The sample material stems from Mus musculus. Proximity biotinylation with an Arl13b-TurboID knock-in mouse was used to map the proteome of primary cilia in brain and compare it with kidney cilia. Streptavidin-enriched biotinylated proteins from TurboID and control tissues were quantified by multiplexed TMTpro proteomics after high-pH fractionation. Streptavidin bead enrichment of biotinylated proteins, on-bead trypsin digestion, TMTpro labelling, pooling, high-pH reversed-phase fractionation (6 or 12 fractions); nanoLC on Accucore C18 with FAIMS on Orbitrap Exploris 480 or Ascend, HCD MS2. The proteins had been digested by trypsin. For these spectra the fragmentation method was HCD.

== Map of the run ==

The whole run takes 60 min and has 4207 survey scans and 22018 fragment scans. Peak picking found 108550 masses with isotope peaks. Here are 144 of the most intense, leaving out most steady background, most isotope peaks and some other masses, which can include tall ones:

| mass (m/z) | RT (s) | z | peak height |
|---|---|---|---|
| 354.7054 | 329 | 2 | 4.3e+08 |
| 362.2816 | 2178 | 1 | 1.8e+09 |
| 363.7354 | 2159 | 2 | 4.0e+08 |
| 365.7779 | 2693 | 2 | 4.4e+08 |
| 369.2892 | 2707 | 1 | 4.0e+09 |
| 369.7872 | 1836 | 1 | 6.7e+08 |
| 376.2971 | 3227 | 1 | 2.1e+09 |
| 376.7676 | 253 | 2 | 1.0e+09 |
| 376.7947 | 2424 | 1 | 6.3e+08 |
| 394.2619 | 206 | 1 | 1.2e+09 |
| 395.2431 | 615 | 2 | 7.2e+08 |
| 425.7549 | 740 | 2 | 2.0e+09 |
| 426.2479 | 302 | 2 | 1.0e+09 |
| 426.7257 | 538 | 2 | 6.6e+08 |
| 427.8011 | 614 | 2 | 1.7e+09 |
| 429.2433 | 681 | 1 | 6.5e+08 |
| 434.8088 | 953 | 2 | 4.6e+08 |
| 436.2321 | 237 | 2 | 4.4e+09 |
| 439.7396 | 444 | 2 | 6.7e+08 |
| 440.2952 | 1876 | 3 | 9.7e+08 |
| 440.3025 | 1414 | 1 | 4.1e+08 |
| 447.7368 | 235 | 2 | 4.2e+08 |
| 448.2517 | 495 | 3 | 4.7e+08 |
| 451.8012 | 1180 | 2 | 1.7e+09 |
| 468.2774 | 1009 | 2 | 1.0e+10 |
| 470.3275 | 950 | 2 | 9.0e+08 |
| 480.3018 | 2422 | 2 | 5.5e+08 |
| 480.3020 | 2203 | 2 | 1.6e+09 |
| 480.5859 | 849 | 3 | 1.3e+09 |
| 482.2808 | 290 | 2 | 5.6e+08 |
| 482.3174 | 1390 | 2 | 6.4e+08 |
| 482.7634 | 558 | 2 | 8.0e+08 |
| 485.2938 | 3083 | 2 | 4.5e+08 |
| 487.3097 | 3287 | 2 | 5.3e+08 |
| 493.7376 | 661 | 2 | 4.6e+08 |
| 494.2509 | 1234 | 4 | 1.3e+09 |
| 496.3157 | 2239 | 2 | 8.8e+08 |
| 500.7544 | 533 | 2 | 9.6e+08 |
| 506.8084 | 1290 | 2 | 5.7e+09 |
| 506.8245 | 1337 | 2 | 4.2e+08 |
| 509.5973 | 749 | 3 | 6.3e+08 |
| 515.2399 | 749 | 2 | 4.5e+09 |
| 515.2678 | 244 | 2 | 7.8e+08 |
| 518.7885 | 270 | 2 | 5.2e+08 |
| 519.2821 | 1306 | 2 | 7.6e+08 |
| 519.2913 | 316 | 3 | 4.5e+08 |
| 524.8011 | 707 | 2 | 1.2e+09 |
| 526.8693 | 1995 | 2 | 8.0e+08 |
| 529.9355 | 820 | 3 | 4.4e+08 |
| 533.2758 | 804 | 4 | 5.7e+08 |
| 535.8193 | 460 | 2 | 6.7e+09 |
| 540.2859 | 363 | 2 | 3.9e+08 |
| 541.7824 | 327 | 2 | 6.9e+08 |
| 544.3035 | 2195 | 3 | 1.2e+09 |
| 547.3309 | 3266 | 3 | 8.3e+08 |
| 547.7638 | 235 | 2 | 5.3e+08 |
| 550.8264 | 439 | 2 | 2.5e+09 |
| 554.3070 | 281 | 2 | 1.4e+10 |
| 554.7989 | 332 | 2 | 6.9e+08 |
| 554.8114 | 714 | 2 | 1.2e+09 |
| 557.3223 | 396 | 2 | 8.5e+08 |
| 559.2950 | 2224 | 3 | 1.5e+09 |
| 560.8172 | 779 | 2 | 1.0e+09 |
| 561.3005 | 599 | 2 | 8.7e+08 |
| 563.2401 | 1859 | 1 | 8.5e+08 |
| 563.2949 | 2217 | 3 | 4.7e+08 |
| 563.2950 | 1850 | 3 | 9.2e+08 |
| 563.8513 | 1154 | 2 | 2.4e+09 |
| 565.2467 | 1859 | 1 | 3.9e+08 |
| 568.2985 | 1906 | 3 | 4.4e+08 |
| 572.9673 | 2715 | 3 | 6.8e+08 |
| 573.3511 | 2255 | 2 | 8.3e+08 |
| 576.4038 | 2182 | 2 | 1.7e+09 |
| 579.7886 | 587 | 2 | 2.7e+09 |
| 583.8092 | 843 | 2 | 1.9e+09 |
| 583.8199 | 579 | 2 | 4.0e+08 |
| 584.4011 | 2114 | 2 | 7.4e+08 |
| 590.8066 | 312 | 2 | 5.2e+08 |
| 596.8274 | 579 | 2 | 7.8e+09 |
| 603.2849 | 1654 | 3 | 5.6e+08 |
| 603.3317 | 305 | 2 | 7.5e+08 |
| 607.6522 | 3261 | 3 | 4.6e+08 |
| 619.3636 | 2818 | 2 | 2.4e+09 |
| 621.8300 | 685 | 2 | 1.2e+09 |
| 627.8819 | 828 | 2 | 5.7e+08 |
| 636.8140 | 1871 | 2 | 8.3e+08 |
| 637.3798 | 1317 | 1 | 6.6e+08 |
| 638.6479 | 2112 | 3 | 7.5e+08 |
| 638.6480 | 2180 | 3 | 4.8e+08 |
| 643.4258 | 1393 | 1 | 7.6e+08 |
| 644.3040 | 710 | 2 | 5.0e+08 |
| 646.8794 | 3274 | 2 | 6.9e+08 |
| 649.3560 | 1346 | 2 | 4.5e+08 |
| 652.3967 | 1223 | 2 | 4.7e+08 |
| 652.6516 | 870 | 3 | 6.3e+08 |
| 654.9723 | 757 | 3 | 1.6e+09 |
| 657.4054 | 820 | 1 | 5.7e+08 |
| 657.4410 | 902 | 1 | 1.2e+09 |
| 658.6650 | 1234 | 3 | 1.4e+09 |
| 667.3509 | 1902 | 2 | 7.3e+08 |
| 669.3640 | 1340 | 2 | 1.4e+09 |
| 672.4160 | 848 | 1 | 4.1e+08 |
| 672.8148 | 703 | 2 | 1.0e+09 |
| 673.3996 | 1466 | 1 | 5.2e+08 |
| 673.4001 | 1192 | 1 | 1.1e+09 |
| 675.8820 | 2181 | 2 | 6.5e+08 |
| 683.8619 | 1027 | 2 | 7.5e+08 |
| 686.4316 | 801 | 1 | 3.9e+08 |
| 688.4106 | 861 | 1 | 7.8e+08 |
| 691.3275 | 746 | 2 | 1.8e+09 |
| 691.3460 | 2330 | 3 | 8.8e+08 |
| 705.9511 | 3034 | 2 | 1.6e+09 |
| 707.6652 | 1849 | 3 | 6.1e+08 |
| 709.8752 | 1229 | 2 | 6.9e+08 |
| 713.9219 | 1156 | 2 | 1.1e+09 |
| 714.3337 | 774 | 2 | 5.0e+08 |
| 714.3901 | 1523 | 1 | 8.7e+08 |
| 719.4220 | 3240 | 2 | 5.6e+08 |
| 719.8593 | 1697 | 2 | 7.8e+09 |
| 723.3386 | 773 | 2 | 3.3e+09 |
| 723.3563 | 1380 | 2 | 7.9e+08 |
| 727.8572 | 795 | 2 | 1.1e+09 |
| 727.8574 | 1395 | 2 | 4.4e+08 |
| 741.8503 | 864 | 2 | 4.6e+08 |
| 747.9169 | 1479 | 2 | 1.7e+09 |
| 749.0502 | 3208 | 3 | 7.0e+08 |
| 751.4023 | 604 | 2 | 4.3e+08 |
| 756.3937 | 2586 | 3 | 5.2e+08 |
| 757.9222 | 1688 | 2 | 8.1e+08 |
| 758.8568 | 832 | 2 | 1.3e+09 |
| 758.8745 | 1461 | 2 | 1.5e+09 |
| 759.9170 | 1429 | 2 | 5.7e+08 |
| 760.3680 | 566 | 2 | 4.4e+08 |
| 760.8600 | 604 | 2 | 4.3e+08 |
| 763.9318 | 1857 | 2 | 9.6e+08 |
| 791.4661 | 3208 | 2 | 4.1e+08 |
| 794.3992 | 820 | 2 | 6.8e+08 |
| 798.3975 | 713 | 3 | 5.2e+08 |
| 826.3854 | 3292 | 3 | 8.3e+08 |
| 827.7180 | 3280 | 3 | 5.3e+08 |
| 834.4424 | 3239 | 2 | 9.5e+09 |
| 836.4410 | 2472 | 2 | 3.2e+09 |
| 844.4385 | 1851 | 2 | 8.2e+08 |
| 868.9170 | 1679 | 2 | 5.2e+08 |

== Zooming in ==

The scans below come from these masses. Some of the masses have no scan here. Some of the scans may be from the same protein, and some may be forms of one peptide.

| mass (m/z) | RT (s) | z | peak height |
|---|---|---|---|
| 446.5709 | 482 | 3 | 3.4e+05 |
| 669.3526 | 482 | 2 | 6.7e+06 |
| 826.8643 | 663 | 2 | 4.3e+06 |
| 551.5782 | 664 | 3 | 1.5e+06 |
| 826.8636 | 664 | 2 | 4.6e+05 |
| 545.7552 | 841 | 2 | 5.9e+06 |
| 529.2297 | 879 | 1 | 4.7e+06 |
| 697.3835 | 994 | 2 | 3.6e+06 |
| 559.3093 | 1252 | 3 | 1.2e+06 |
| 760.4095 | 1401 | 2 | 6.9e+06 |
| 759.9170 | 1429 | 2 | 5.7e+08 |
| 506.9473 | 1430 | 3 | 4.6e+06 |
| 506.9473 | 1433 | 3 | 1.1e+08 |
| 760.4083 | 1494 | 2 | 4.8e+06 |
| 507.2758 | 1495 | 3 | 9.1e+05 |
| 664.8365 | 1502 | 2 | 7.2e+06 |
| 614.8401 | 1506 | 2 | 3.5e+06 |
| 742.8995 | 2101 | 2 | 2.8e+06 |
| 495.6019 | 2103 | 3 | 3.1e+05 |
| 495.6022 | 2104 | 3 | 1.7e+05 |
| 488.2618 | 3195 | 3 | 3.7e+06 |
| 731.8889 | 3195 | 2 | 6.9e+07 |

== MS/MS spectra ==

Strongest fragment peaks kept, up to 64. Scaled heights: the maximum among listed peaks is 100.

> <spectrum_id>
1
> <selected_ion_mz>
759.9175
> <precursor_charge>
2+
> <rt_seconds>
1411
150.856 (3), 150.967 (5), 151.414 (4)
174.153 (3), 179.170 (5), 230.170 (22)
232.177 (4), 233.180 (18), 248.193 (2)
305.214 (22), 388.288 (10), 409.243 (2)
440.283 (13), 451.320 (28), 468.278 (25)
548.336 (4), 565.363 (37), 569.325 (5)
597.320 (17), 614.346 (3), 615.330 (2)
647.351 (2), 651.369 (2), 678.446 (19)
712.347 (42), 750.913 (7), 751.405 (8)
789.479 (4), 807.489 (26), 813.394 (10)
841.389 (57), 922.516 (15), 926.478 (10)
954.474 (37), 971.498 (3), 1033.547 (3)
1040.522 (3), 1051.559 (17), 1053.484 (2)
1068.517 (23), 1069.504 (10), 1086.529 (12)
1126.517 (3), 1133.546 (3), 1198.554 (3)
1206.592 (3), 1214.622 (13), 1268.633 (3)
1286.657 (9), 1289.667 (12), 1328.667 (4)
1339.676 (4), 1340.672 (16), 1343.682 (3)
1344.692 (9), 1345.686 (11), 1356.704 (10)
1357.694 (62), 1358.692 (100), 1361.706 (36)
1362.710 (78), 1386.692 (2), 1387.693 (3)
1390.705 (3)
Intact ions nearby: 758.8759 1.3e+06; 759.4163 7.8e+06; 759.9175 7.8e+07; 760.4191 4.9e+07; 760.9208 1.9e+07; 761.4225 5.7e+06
Candidate sequences:
* (+304.21)-YEDEINK(+304.21) | firm
Labelled peaks: 451.320 [y1], 565.363 [y2], 678.446 [y3], 807.489 [y4], 922.516 [y5], 1051.559 [y6], 468.278 [b1], 597.320 [b2], 712.347 [b3], 841.389 [b4], 954.474 [b5], 1068.517 [b6], 548.336 [y2-NH3], 789.479 [y4-H2O], 1033.547 [y6-H2O], 440.283 [a1], 569.325 [a2], 813.394 [a4], 926.478 [a5], 1040.522 [a6], 750.913 [p-H2O++], 751.405 [p-NH3++], 305.214 [intact tag]

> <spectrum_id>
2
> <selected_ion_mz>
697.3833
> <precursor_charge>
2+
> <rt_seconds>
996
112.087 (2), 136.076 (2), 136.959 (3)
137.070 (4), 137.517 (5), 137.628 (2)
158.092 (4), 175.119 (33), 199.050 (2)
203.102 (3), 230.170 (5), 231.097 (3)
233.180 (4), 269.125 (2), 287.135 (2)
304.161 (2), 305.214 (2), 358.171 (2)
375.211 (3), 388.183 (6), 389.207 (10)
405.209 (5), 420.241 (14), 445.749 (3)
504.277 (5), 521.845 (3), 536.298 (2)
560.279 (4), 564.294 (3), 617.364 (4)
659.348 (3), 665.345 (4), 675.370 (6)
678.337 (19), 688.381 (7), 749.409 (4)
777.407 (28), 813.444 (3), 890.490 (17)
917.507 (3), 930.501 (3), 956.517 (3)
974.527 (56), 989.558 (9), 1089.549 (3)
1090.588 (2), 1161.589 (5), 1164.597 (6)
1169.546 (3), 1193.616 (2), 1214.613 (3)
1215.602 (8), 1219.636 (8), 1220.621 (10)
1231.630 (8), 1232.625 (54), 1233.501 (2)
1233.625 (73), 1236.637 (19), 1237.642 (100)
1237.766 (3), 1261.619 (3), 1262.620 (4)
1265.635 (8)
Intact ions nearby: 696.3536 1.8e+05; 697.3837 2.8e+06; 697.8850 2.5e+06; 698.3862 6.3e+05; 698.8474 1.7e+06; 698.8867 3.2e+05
Candidate sequences:
* (+304.21)-DGSNVIVTER | firm
Labelled peaks: 175.119 [y1], 304.161 [y2], 405.209 [y3], 504.277 [y4], 617.364 [y5], 917.507 [y8], 974.527 [y9], 420.241 [b1], 564.294 [b3], 678.337 [b4], 777.407 [b5], 890.490 [b6], 989.558 [b7], 158.092 [y1-NH3], 287.135 [y2-NH3], 388.183 [y3-NH3], 813.444 [y7-NH3], 956.517 [y9-H2O], 536.298 [a3], 749.409 [a5], 688.381 [p-H2O++], 358.171 [int GSNV], 112.087 [imm. R-NH3], 305.214 [intact tag]

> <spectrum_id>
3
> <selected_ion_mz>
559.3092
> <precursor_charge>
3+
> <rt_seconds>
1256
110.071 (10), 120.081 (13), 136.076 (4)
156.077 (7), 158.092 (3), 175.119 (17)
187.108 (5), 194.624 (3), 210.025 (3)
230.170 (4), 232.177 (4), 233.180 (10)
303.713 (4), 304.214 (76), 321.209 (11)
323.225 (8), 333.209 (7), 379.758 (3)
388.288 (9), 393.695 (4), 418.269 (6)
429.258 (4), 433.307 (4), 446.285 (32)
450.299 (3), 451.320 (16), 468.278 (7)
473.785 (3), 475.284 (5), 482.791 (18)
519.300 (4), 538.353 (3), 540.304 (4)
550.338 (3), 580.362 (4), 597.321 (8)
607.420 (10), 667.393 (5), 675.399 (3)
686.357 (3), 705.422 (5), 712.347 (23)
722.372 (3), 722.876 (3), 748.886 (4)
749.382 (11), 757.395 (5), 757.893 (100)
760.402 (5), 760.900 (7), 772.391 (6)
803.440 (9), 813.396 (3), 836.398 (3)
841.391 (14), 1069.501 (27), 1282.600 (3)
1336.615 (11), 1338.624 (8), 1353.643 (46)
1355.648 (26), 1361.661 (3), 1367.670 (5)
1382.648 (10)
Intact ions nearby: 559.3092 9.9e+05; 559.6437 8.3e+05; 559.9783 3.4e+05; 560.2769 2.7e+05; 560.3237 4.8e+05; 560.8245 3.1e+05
Compared with scan 1, this peptide measures about 157.09 Da heavier. Recurring here: scan 1's b1, b2, b3 and b4.
Candidate sequences:
* (+304.21)-YEDEIN(+0.98)K(+304.21)R | firm
Labelled peaks: 175.119 [y1], 607.420 [y2], 304.214 [y2++], 418.269 [y4++], 482.791 [y5++], 540.304 [y6++], 468.278 [b1], 597.321 [b2], 712.347 [b3], 841.391 [b4], 1069.501 [b6], 158.092 [y1-NH3], 705.422 [y3-NH3], 473.785 [y5-H2O++], 813.396 [a4], 136.076 [imm. Y]

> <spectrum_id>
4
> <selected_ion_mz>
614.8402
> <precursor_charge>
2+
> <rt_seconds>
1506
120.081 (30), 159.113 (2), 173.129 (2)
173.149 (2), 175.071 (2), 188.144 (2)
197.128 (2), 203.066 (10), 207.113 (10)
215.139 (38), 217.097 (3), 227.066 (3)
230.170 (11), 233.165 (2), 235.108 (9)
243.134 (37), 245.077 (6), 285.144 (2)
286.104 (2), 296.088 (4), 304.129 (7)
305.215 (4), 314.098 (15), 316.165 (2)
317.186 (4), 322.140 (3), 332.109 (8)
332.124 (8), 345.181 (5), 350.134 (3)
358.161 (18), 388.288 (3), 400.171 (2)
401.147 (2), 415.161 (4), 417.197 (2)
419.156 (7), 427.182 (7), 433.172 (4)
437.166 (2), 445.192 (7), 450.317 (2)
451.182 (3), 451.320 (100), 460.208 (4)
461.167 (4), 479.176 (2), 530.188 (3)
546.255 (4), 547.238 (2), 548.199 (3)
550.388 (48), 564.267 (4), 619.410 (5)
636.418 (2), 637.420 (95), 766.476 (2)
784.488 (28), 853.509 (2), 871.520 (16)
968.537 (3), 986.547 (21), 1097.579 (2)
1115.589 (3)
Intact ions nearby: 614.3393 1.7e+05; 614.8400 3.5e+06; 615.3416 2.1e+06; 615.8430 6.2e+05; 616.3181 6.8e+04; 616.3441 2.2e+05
Candidate sequences:
* IEDSFSVK(+304.21) | firm
Labelled peaks: 451.320 [y1], 550.388 [y2], 637.420 [y3], 784.488 [y4], 871.520 [y5], 986.547 [y6], 1115.589 [y7], 243.134 [b2], 358.161 [b3], 445.192 [b4], 619.410 [y3-H2O], 766.476 [y4-H2O], 853.509 [y5-H2O], 968.537 [y6-H2O], 1097.579 [y7-H2O], 427.182 [b4-H2O], 215.139 [a2], 417.197 [a4], 175.071 [int DS-CO], 203.066 [int DS], 207.113 [int SF-CO], 217.097 [int SF-H2O], 227.066 [int ED-H2O], 235.108 [int SF], 245.077 [int ED], 304.129 [int SFS-H2O], 314.098 [int EDS-H2O], 322.140 [int SFS], 332.109 [int EDS], 332.124 [int DSF-H2O], 350.134 [int DSF], 437.166 [int DSFS], 479.176 [int EDSF], 120.081 [imm. F], 305.215 [intact tag]

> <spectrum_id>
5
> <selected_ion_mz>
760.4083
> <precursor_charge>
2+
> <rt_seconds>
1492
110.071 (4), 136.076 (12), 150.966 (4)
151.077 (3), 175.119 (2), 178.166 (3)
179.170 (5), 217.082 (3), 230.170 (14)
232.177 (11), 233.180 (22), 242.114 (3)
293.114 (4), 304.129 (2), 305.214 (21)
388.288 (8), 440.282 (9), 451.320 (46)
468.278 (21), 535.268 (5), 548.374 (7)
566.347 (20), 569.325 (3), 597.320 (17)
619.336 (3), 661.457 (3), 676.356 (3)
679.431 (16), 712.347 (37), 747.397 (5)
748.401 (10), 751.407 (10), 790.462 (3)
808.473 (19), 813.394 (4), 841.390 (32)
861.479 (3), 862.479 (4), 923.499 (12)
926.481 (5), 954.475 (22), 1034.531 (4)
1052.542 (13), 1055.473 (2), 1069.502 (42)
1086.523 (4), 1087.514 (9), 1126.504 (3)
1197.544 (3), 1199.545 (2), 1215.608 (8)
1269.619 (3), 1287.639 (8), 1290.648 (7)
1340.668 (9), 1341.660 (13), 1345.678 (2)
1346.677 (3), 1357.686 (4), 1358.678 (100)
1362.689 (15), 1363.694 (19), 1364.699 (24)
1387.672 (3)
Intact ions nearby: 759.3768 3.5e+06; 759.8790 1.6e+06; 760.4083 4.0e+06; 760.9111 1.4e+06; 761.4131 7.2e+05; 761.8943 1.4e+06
Relative to scan 1, this peptide measures about 0.98 Da heavier. The peaks in common include scan 1's b1, b2, b3, b4, b5 and y1. Shifted by that mass: scan 1's b6 to 1069.502, y2 to 566.347, y3 to 679.431, y4 to 808.473, y5 to 923.499.
Candidate sequences:
* (+304.21)-YEDEIN(+0.98)K(+304.21) | firm
Labelled peaks: 451.320 [y1], 566.347 [y2], 679.431 [y3], 808.473 [y4], 923.499 [y5], 1052.542 [y6], 468.278 [b1], 597.320 [b2], 712.347 [b3], 841.390 [b4], 954.475 [b5], 1069.502 [b6], 790.462 [y4-H2O], 1034.531 [y6-H2O], 440.282 [a1], 569.325 [a2], 813.394 [a4], 926.481 [a5], 751.407 [p-H2O++], 136.076 [imm. Y], 305.214 [intact tag]

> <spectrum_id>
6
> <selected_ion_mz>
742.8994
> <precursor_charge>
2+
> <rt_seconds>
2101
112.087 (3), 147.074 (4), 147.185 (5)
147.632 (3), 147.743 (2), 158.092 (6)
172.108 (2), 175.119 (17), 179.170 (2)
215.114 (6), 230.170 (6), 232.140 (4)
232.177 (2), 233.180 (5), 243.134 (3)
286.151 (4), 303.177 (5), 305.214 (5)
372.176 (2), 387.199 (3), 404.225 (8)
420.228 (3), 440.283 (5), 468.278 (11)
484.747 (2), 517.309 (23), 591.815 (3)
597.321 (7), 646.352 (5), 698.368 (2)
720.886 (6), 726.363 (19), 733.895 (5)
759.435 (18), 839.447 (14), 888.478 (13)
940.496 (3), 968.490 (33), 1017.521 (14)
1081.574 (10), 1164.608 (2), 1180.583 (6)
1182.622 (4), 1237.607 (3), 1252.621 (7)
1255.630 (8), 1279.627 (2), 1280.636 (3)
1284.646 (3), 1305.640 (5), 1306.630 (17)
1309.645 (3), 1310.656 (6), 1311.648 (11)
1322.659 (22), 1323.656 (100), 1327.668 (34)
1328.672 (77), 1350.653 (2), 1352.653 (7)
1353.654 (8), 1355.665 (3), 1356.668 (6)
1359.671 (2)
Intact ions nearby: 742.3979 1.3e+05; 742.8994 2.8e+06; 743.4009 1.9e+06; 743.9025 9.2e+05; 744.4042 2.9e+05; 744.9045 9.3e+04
Candidate sequences:
* (+304.21)-YEELQ(+0.98)ITAGR | firm
Labelled peaks: 175.119 [y1], 232.140 [y2], 303.177 [y3], 404.225 [y4], 517.309 [y5], 646.352 [y6], 759.435 [y7], 888.478 [y8], 1017.521 [y9], 468.278 [b1], 597.321 [b2], 726.363 [b3], 839.447 [b4], 968.490 [b5], 1081.574 [b6], 1182.622 [b7], 158.092 [y1-NH3], 215.114 [y2-NH3], 286.151 [y3-NH3], 387.199 [y4-NH3], 1164.608 [b7-H2O], 440.283 [a1], 698.368 [a3], 940.496 [a5], 733.895 [p-H2O++], 372.176 [int EEL], 112.087 [imm. R-NH3], 305.214 [intact tag]

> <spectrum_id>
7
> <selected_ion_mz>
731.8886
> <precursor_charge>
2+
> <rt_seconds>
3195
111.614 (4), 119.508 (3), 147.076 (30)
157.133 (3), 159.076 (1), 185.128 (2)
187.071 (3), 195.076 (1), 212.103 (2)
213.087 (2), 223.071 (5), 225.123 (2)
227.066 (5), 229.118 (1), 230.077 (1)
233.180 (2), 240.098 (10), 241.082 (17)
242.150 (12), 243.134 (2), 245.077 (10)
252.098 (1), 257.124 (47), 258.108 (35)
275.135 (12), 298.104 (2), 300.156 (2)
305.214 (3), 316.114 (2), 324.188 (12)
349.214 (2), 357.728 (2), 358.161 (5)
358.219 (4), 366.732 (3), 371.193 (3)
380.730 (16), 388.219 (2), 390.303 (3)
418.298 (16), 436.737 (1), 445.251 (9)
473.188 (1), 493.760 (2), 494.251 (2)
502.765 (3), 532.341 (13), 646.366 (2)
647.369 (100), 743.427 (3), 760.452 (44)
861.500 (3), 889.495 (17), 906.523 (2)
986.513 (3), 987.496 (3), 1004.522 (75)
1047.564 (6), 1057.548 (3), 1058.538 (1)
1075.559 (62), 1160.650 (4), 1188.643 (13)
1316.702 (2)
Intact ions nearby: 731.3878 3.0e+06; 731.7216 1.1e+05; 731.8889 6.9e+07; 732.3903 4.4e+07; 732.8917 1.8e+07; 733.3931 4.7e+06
Candidate sequences:
* (+304.21)-LNDLEDALQQ | firm
Labelled peaks: 147.076 [y1], 275.135 [y2], 388.219 [y3], 418.298 [b1], 532.341 [b2], 647.369 [b3], 760.452 [b4], 889.495 [b5], 1004.522 [b6], 1075.559 [b7], 1188.643 [b8], 1316.702 [b9], 257.124 [y2-H2O], 258.108 [y2-NH3], 371.193 [y3-NH3], 743.427 [b4-NH3], 986.513 [b6-H2O], 987.496 [b6-NH3], 1057.548 [b7-H2O], 1058.538 [b7-NH3], 390.303 [a1], 861.500 [a5], 1047.564 [a7], 1160.650 [a8], 157.133 [int AL-CO], 159.076 [int DA-CO], 185.128 [int AL], 187.071 [int DA], 225.123 [int LE-H2O], 227.066 [int ED-H2O], 229.118 [int DL], 230.077 [int ND], 242.150 [int LQ], 243.134 [int LE], 245.077 [int ED], 298.104 [int EDA-H2O], 300.156 [int DAL], 316.114 [int EDA], 358.161 [int DLE], 473.188 [int DLED], 305.214 [intact tag]

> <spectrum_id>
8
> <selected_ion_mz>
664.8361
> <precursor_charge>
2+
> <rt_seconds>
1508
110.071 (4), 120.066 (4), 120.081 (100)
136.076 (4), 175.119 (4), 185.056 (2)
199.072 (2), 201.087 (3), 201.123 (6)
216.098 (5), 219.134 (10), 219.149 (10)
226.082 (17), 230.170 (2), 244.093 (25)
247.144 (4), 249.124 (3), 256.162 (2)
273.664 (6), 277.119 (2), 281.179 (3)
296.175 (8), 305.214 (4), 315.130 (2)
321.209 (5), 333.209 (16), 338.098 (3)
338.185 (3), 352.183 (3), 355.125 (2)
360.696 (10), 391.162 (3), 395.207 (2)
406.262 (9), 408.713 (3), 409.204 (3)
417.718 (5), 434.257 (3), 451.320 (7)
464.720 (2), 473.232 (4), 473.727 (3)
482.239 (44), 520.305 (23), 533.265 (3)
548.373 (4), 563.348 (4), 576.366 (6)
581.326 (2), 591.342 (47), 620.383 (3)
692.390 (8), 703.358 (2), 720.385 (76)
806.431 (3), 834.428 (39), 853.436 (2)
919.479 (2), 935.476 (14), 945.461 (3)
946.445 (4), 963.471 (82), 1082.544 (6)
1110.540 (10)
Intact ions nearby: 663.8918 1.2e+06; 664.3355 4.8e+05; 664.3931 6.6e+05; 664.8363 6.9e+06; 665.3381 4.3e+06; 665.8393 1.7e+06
Candidate sequences:
* (+304.21)-TNAENEFVT | firm
Labelled peaks: 120.066 [y1], 219.134 [y2], 406.262 [b1], 520.305 [b2], 591.342 [b3], 720.385 [b4], 834.428 [b5], 963.471 [b6], 1110.540 [b7], 201.123 [y2-H2O], 703.358 [b4-NH3], 945.461 [b6-H2O], 946.445 [b6-NH3], 563.348 [a3], 692.390 [a4], 806.431 [a5], 935.476 [a6], 1082.544 [a7], 201.087 [int AE], 216.098 [int EN-CO], 219.149 [int FV-CO], 226.082 [int EN-H2O], 244.093 [int EN], 247.144 [int FV], 249.124 [int EF-CO], 277.119 [int EF], 315.130 [int NAE], 391.162 [int NEF], 120.081 [imm. F], 305.214 [intact tag]

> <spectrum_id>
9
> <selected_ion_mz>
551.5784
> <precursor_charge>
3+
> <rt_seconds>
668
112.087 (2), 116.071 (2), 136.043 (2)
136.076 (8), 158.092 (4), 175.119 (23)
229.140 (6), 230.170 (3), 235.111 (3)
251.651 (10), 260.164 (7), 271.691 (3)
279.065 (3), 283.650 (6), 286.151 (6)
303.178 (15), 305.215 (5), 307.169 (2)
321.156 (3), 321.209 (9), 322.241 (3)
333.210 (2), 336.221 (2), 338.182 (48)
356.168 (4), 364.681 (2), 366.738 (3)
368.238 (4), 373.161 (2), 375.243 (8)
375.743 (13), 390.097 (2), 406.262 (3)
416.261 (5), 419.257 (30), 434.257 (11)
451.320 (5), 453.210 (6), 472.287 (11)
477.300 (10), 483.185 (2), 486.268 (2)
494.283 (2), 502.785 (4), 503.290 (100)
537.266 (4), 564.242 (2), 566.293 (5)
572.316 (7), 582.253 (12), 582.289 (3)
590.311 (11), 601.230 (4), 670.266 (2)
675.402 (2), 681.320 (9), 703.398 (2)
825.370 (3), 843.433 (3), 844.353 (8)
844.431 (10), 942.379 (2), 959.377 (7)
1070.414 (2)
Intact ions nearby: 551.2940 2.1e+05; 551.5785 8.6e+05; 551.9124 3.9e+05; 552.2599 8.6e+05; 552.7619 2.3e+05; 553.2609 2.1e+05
Candidate sequences:
* (+304.21)-NM(+15.99)QDM(+31.99)VEDYR | good
Labelled peaks: 175.119 [y1], 338.182 [y2], 453.210 [y3], 582.253 [y4], 681.320 [y5], 844.353 [y6], 959.377 [y7], 419.257 [b1], 566.293 [b2], 158.092 [y1-NH3], 321.156 [y2-NH3], 564.242 [y4-H2O], 1070.414 [y8-NH3], 112.087 [imm. R-NH3], 136.076 [imm. Y], 305.215 [intact tag]

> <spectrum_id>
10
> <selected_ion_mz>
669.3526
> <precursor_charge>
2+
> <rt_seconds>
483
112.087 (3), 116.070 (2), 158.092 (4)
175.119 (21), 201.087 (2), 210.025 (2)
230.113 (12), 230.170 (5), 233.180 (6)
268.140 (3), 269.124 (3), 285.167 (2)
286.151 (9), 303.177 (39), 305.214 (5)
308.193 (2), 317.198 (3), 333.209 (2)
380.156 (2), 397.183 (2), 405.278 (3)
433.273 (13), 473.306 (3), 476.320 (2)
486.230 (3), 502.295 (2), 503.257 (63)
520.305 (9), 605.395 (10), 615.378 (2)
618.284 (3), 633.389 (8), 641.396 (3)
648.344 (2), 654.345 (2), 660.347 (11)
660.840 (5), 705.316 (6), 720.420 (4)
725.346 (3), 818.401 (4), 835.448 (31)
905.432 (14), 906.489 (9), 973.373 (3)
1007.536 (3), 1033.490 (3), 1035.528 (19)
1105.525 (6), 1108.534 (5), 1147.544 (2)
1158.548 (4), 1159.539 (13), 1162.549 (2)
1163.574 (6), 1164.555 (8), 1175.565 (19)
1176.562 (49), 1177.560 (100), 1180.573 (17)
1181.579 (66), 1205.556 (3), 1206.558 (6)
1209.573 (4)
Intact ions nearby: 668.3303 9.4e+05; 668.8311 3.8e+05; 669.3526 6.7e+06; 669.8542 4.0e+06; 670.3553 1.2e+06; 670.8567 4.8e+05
Candidate sequences:
* (+304.21)-QSISDAEQR | firm
Labelled peaks: 175.119 [y1], 303.177 [y2], 503.257 [y4], 618.284 [y5], 705.316 [y6], 818.401 [y7], 905.432 [y8], 433.273 [b1], 520.305 [b2], 633.389 [b3], 720.420 [b4], 835.448 [b5], 906.489 [b6], 1035.528 [b7], 158.092 [y1-NH3], 285.167 [y2-H2O], 286.151 [y2-NH3], 486.230 [y4-NH3], 502.295 [b2-H2O], 615.378 [b3-H2O], 405.278 [a1], 605.395 [a3], 1007.536 [a7], 660.347 [p-H2O++], 660.840 [p-NH3++], 201.087 [int AE], 112.087 [imm. R-NH3], 305.214 [intact tag]

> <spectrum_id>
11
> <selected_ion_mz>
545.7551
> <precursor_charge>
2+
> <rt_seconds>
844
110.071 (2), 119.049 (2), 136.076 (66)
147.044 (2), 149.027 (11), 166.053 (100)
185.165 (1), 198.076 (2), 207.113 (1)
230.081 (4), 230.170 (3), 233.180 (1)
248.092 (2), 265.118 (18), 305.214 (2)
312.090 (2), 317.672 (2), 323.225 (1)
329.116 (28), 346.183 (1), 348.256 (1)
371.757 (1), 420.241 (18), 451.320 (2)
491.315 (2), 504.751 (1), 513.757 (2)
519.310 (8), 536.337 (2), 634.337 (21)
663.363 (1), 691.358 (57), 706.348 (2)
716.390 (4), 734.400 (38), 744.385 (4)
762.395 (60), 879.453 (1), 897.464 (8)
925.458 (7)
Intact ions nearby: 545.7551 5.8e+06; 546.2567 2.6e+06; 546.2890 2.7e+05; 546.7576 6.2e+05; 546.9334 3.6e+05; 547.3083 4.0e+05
Candidate sequences:
* (+304.21)-DVDGAYM(+15.99) | firm
Labelled peaks: 166.053 [y1], 329.116 [y2], 420.241 [b1], 519.310 [b2], 634.337 [b3], 691.358 [b4], 762.395 [b5], 925.458 [b6], 265.118 [y2-CH4SO], 744.385 [b5-H2O], 491.315 [a2], 663.363 [a4], 734.400 [a5], 897.464 [a6], 513.757 [p-CH4SO++], 136.076 [imm. Y], 305.214 [intact tag]

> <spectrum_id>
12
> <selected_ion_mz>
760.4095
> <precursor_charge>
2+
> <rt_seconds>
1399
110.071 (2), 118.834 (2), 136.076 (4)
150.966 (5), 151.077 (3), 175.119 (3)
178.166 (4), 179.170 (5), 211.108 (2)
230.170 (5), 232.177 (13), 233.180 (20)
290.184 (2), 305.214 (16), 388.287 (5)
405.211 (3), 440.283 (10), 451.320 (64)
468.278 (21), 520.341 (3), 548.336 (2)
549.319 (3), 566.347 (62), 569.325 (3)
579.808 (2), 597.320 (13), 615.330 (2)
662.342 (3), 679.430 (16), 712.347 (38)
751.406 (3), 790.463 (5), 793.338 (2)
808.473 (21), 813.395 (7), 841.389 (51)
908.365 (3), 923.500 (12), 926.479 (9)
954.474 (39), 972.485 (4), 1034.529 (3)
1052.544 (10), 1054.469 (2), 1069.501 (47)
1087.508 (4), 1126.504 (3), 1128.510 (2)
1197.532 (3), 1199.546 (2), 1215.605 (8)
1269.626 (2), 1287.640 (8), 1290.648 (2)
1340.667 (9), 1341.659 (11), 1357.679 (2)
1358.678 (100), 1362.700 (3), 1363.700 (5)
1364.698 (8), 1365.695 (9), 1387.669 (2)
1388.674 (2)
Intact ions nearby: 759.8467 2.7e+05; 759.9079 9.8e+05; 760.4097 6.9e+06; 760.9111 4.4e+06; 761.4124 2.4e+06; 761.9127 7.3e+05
Same precursor as scan 5, but 2 min earlier. Recurring here: that scan's b5, b6, y1, y2, y3, y4, y5 and y6.
Candidate sequences:
* (+304.21)-YEDEIN(+0.98)K(+304.21) | firm
Labelled peaks: 451.320 [y1], 566.347 [y2], 679.430 [y3], 808.473 [y4], 923.500 [y5], 1052.544 [y6], 468.278 [b1], 597.320 [b2], 712.347 [b3], 841.389 [b4], 954.474 [b5], 1069.501 [b6], 548.336 [y2-H2O], 549.319 [y2-NH3], 790.463 [y4-H2O], 1034.529 [y6-H2O], 440.283 [a1], 569.325 [a2], 813.395 [a4], 926.479 [a5], 751.406 [p-H2O++], 136.076 [imm. Y], 305.214 [intact tag]

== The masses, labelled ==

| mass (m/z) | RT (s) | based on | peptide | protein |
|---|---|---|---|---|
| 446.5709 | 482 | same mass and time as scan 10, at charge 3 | (+304.21)-QSISDAEQR | KRT1 of Homo sapiens (or a close relative), a contaminant |
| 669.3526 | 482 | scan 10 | (+304.21)-QSISDAEQR | KRT1 of Homo sapiens (or a close relative), a contaminant |
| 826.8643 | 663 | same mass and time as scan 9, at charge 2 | (+304.21)-NM(+15.99)QDM(+31.99)VEDYR | KRT1 of Homo sapiens (or a close relative), a contaminant |
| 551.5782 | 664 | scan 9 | (+304.21)-NM(+15.99)QDM(+31.99)VEDYR | KRT1 of Homo sapiens (or a close relative), a contaminant |
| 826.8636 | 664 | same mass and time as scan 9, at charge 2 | (+304.21)-NM(+15.99)QDM(+31.99)VEDYR | KRT1 of Homo sapiens (or a close relative), a contaminant |
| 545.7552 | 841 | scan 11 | (+304.21)-DVDGAYM(+15.99) | KRT1 of Homo sapiens (or a close relative), a contaminant |
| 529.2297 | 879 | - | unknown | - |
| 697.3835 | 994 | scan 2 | (+304.21)-DGSNVIVTER | DSG1 of Homo sapiens, a contaminant |
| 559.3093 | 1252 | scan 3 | (+304.21)-YEDEIN(+0.98)K(+304.21)R | KRT1 of Homo sapiens (or a close relative), a contaminant |
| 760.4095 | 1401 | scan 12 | (+304.21)-YEDEIN(+0.98)K(+304.21) | KRT1 of Homo sapiens (or a close relative), a contaminant |
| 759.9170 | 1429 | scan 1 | (+304.21)-YEDEINK(+304.21) | KRT1 of Homo sapiens (or a close relative), a contaminant |
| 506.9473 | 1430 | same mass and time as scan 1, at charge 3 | (+304.21)-YEDEINK(+304.21) | KRT1 of Homo sapiens (or a close relative), a contaminant |
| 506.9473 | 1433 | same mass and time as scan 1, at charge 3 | (+304.21)-YEDEINK(+304.21) | KRT1 of Homo sapiens (or a close relative), a contaminant |
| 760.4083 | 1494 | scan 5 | (+304.21)-YEDEIN(+0.98)K(+304.21) | KRT1 of Homo sapiens (or a close relative), a contaminant |
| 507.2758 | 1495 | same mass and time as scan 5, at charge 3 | (+304.21)-YEDEIN(+0.98)K(+304.21) | KRT1 of Homo sapiens (or a close relative), a contaminant |
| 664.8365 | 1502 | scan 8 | (+304.21)-TNAENEFVT | KRT1 of Homo sapiens (or a close relative), a contaminant |
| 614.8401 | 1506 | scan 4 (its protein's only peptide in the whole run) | IEDSFSVK(+304.21) | SERPINC1 of Bos taurus, a contaminant (rests on one peptide) |
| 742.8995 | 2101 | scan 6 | (+304.21)-YEELQ(+0.98)ITAGR | KRT1 of Homo sapiens (or a close relative), a contaminant |
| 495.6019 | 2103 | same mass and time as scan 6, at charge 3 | (+304.21)-YEELQ(+0.98)ITAGR | KRT1 of Homo sapiens (or a close relative), a contaminant |
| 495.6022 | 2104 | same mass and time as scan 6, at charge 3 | (+304.21)-YEELQ(+0.98)ITAGR | KRT1 of Homo sapiens (or a close relative), a contaminant |
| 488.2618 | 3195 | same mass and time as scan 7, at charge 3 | (+304.21)-LNDLEDALQQ | KRT1 of Homo sapiens (or a close relative), a contaminant |
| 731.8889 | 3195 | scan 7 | (+304.21)-LNDLEDALQQ | KRT1 of Homo sapiens (or a close relative), a contaminant |

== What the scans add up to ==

- Scans 1, 3, 5, 6, 7, 8, 9, 10, 11 and 12: 8 peptides of Keratin, type II cytoskeletal 1 (KRT1, P04264, Homo sapiens), a common contaminant. These scans cover residues 258-267, 270-286, 290-296, 377-386, 424-432 and 444-453 of its 644 residues. 2 of the peptides could also come from a close relative.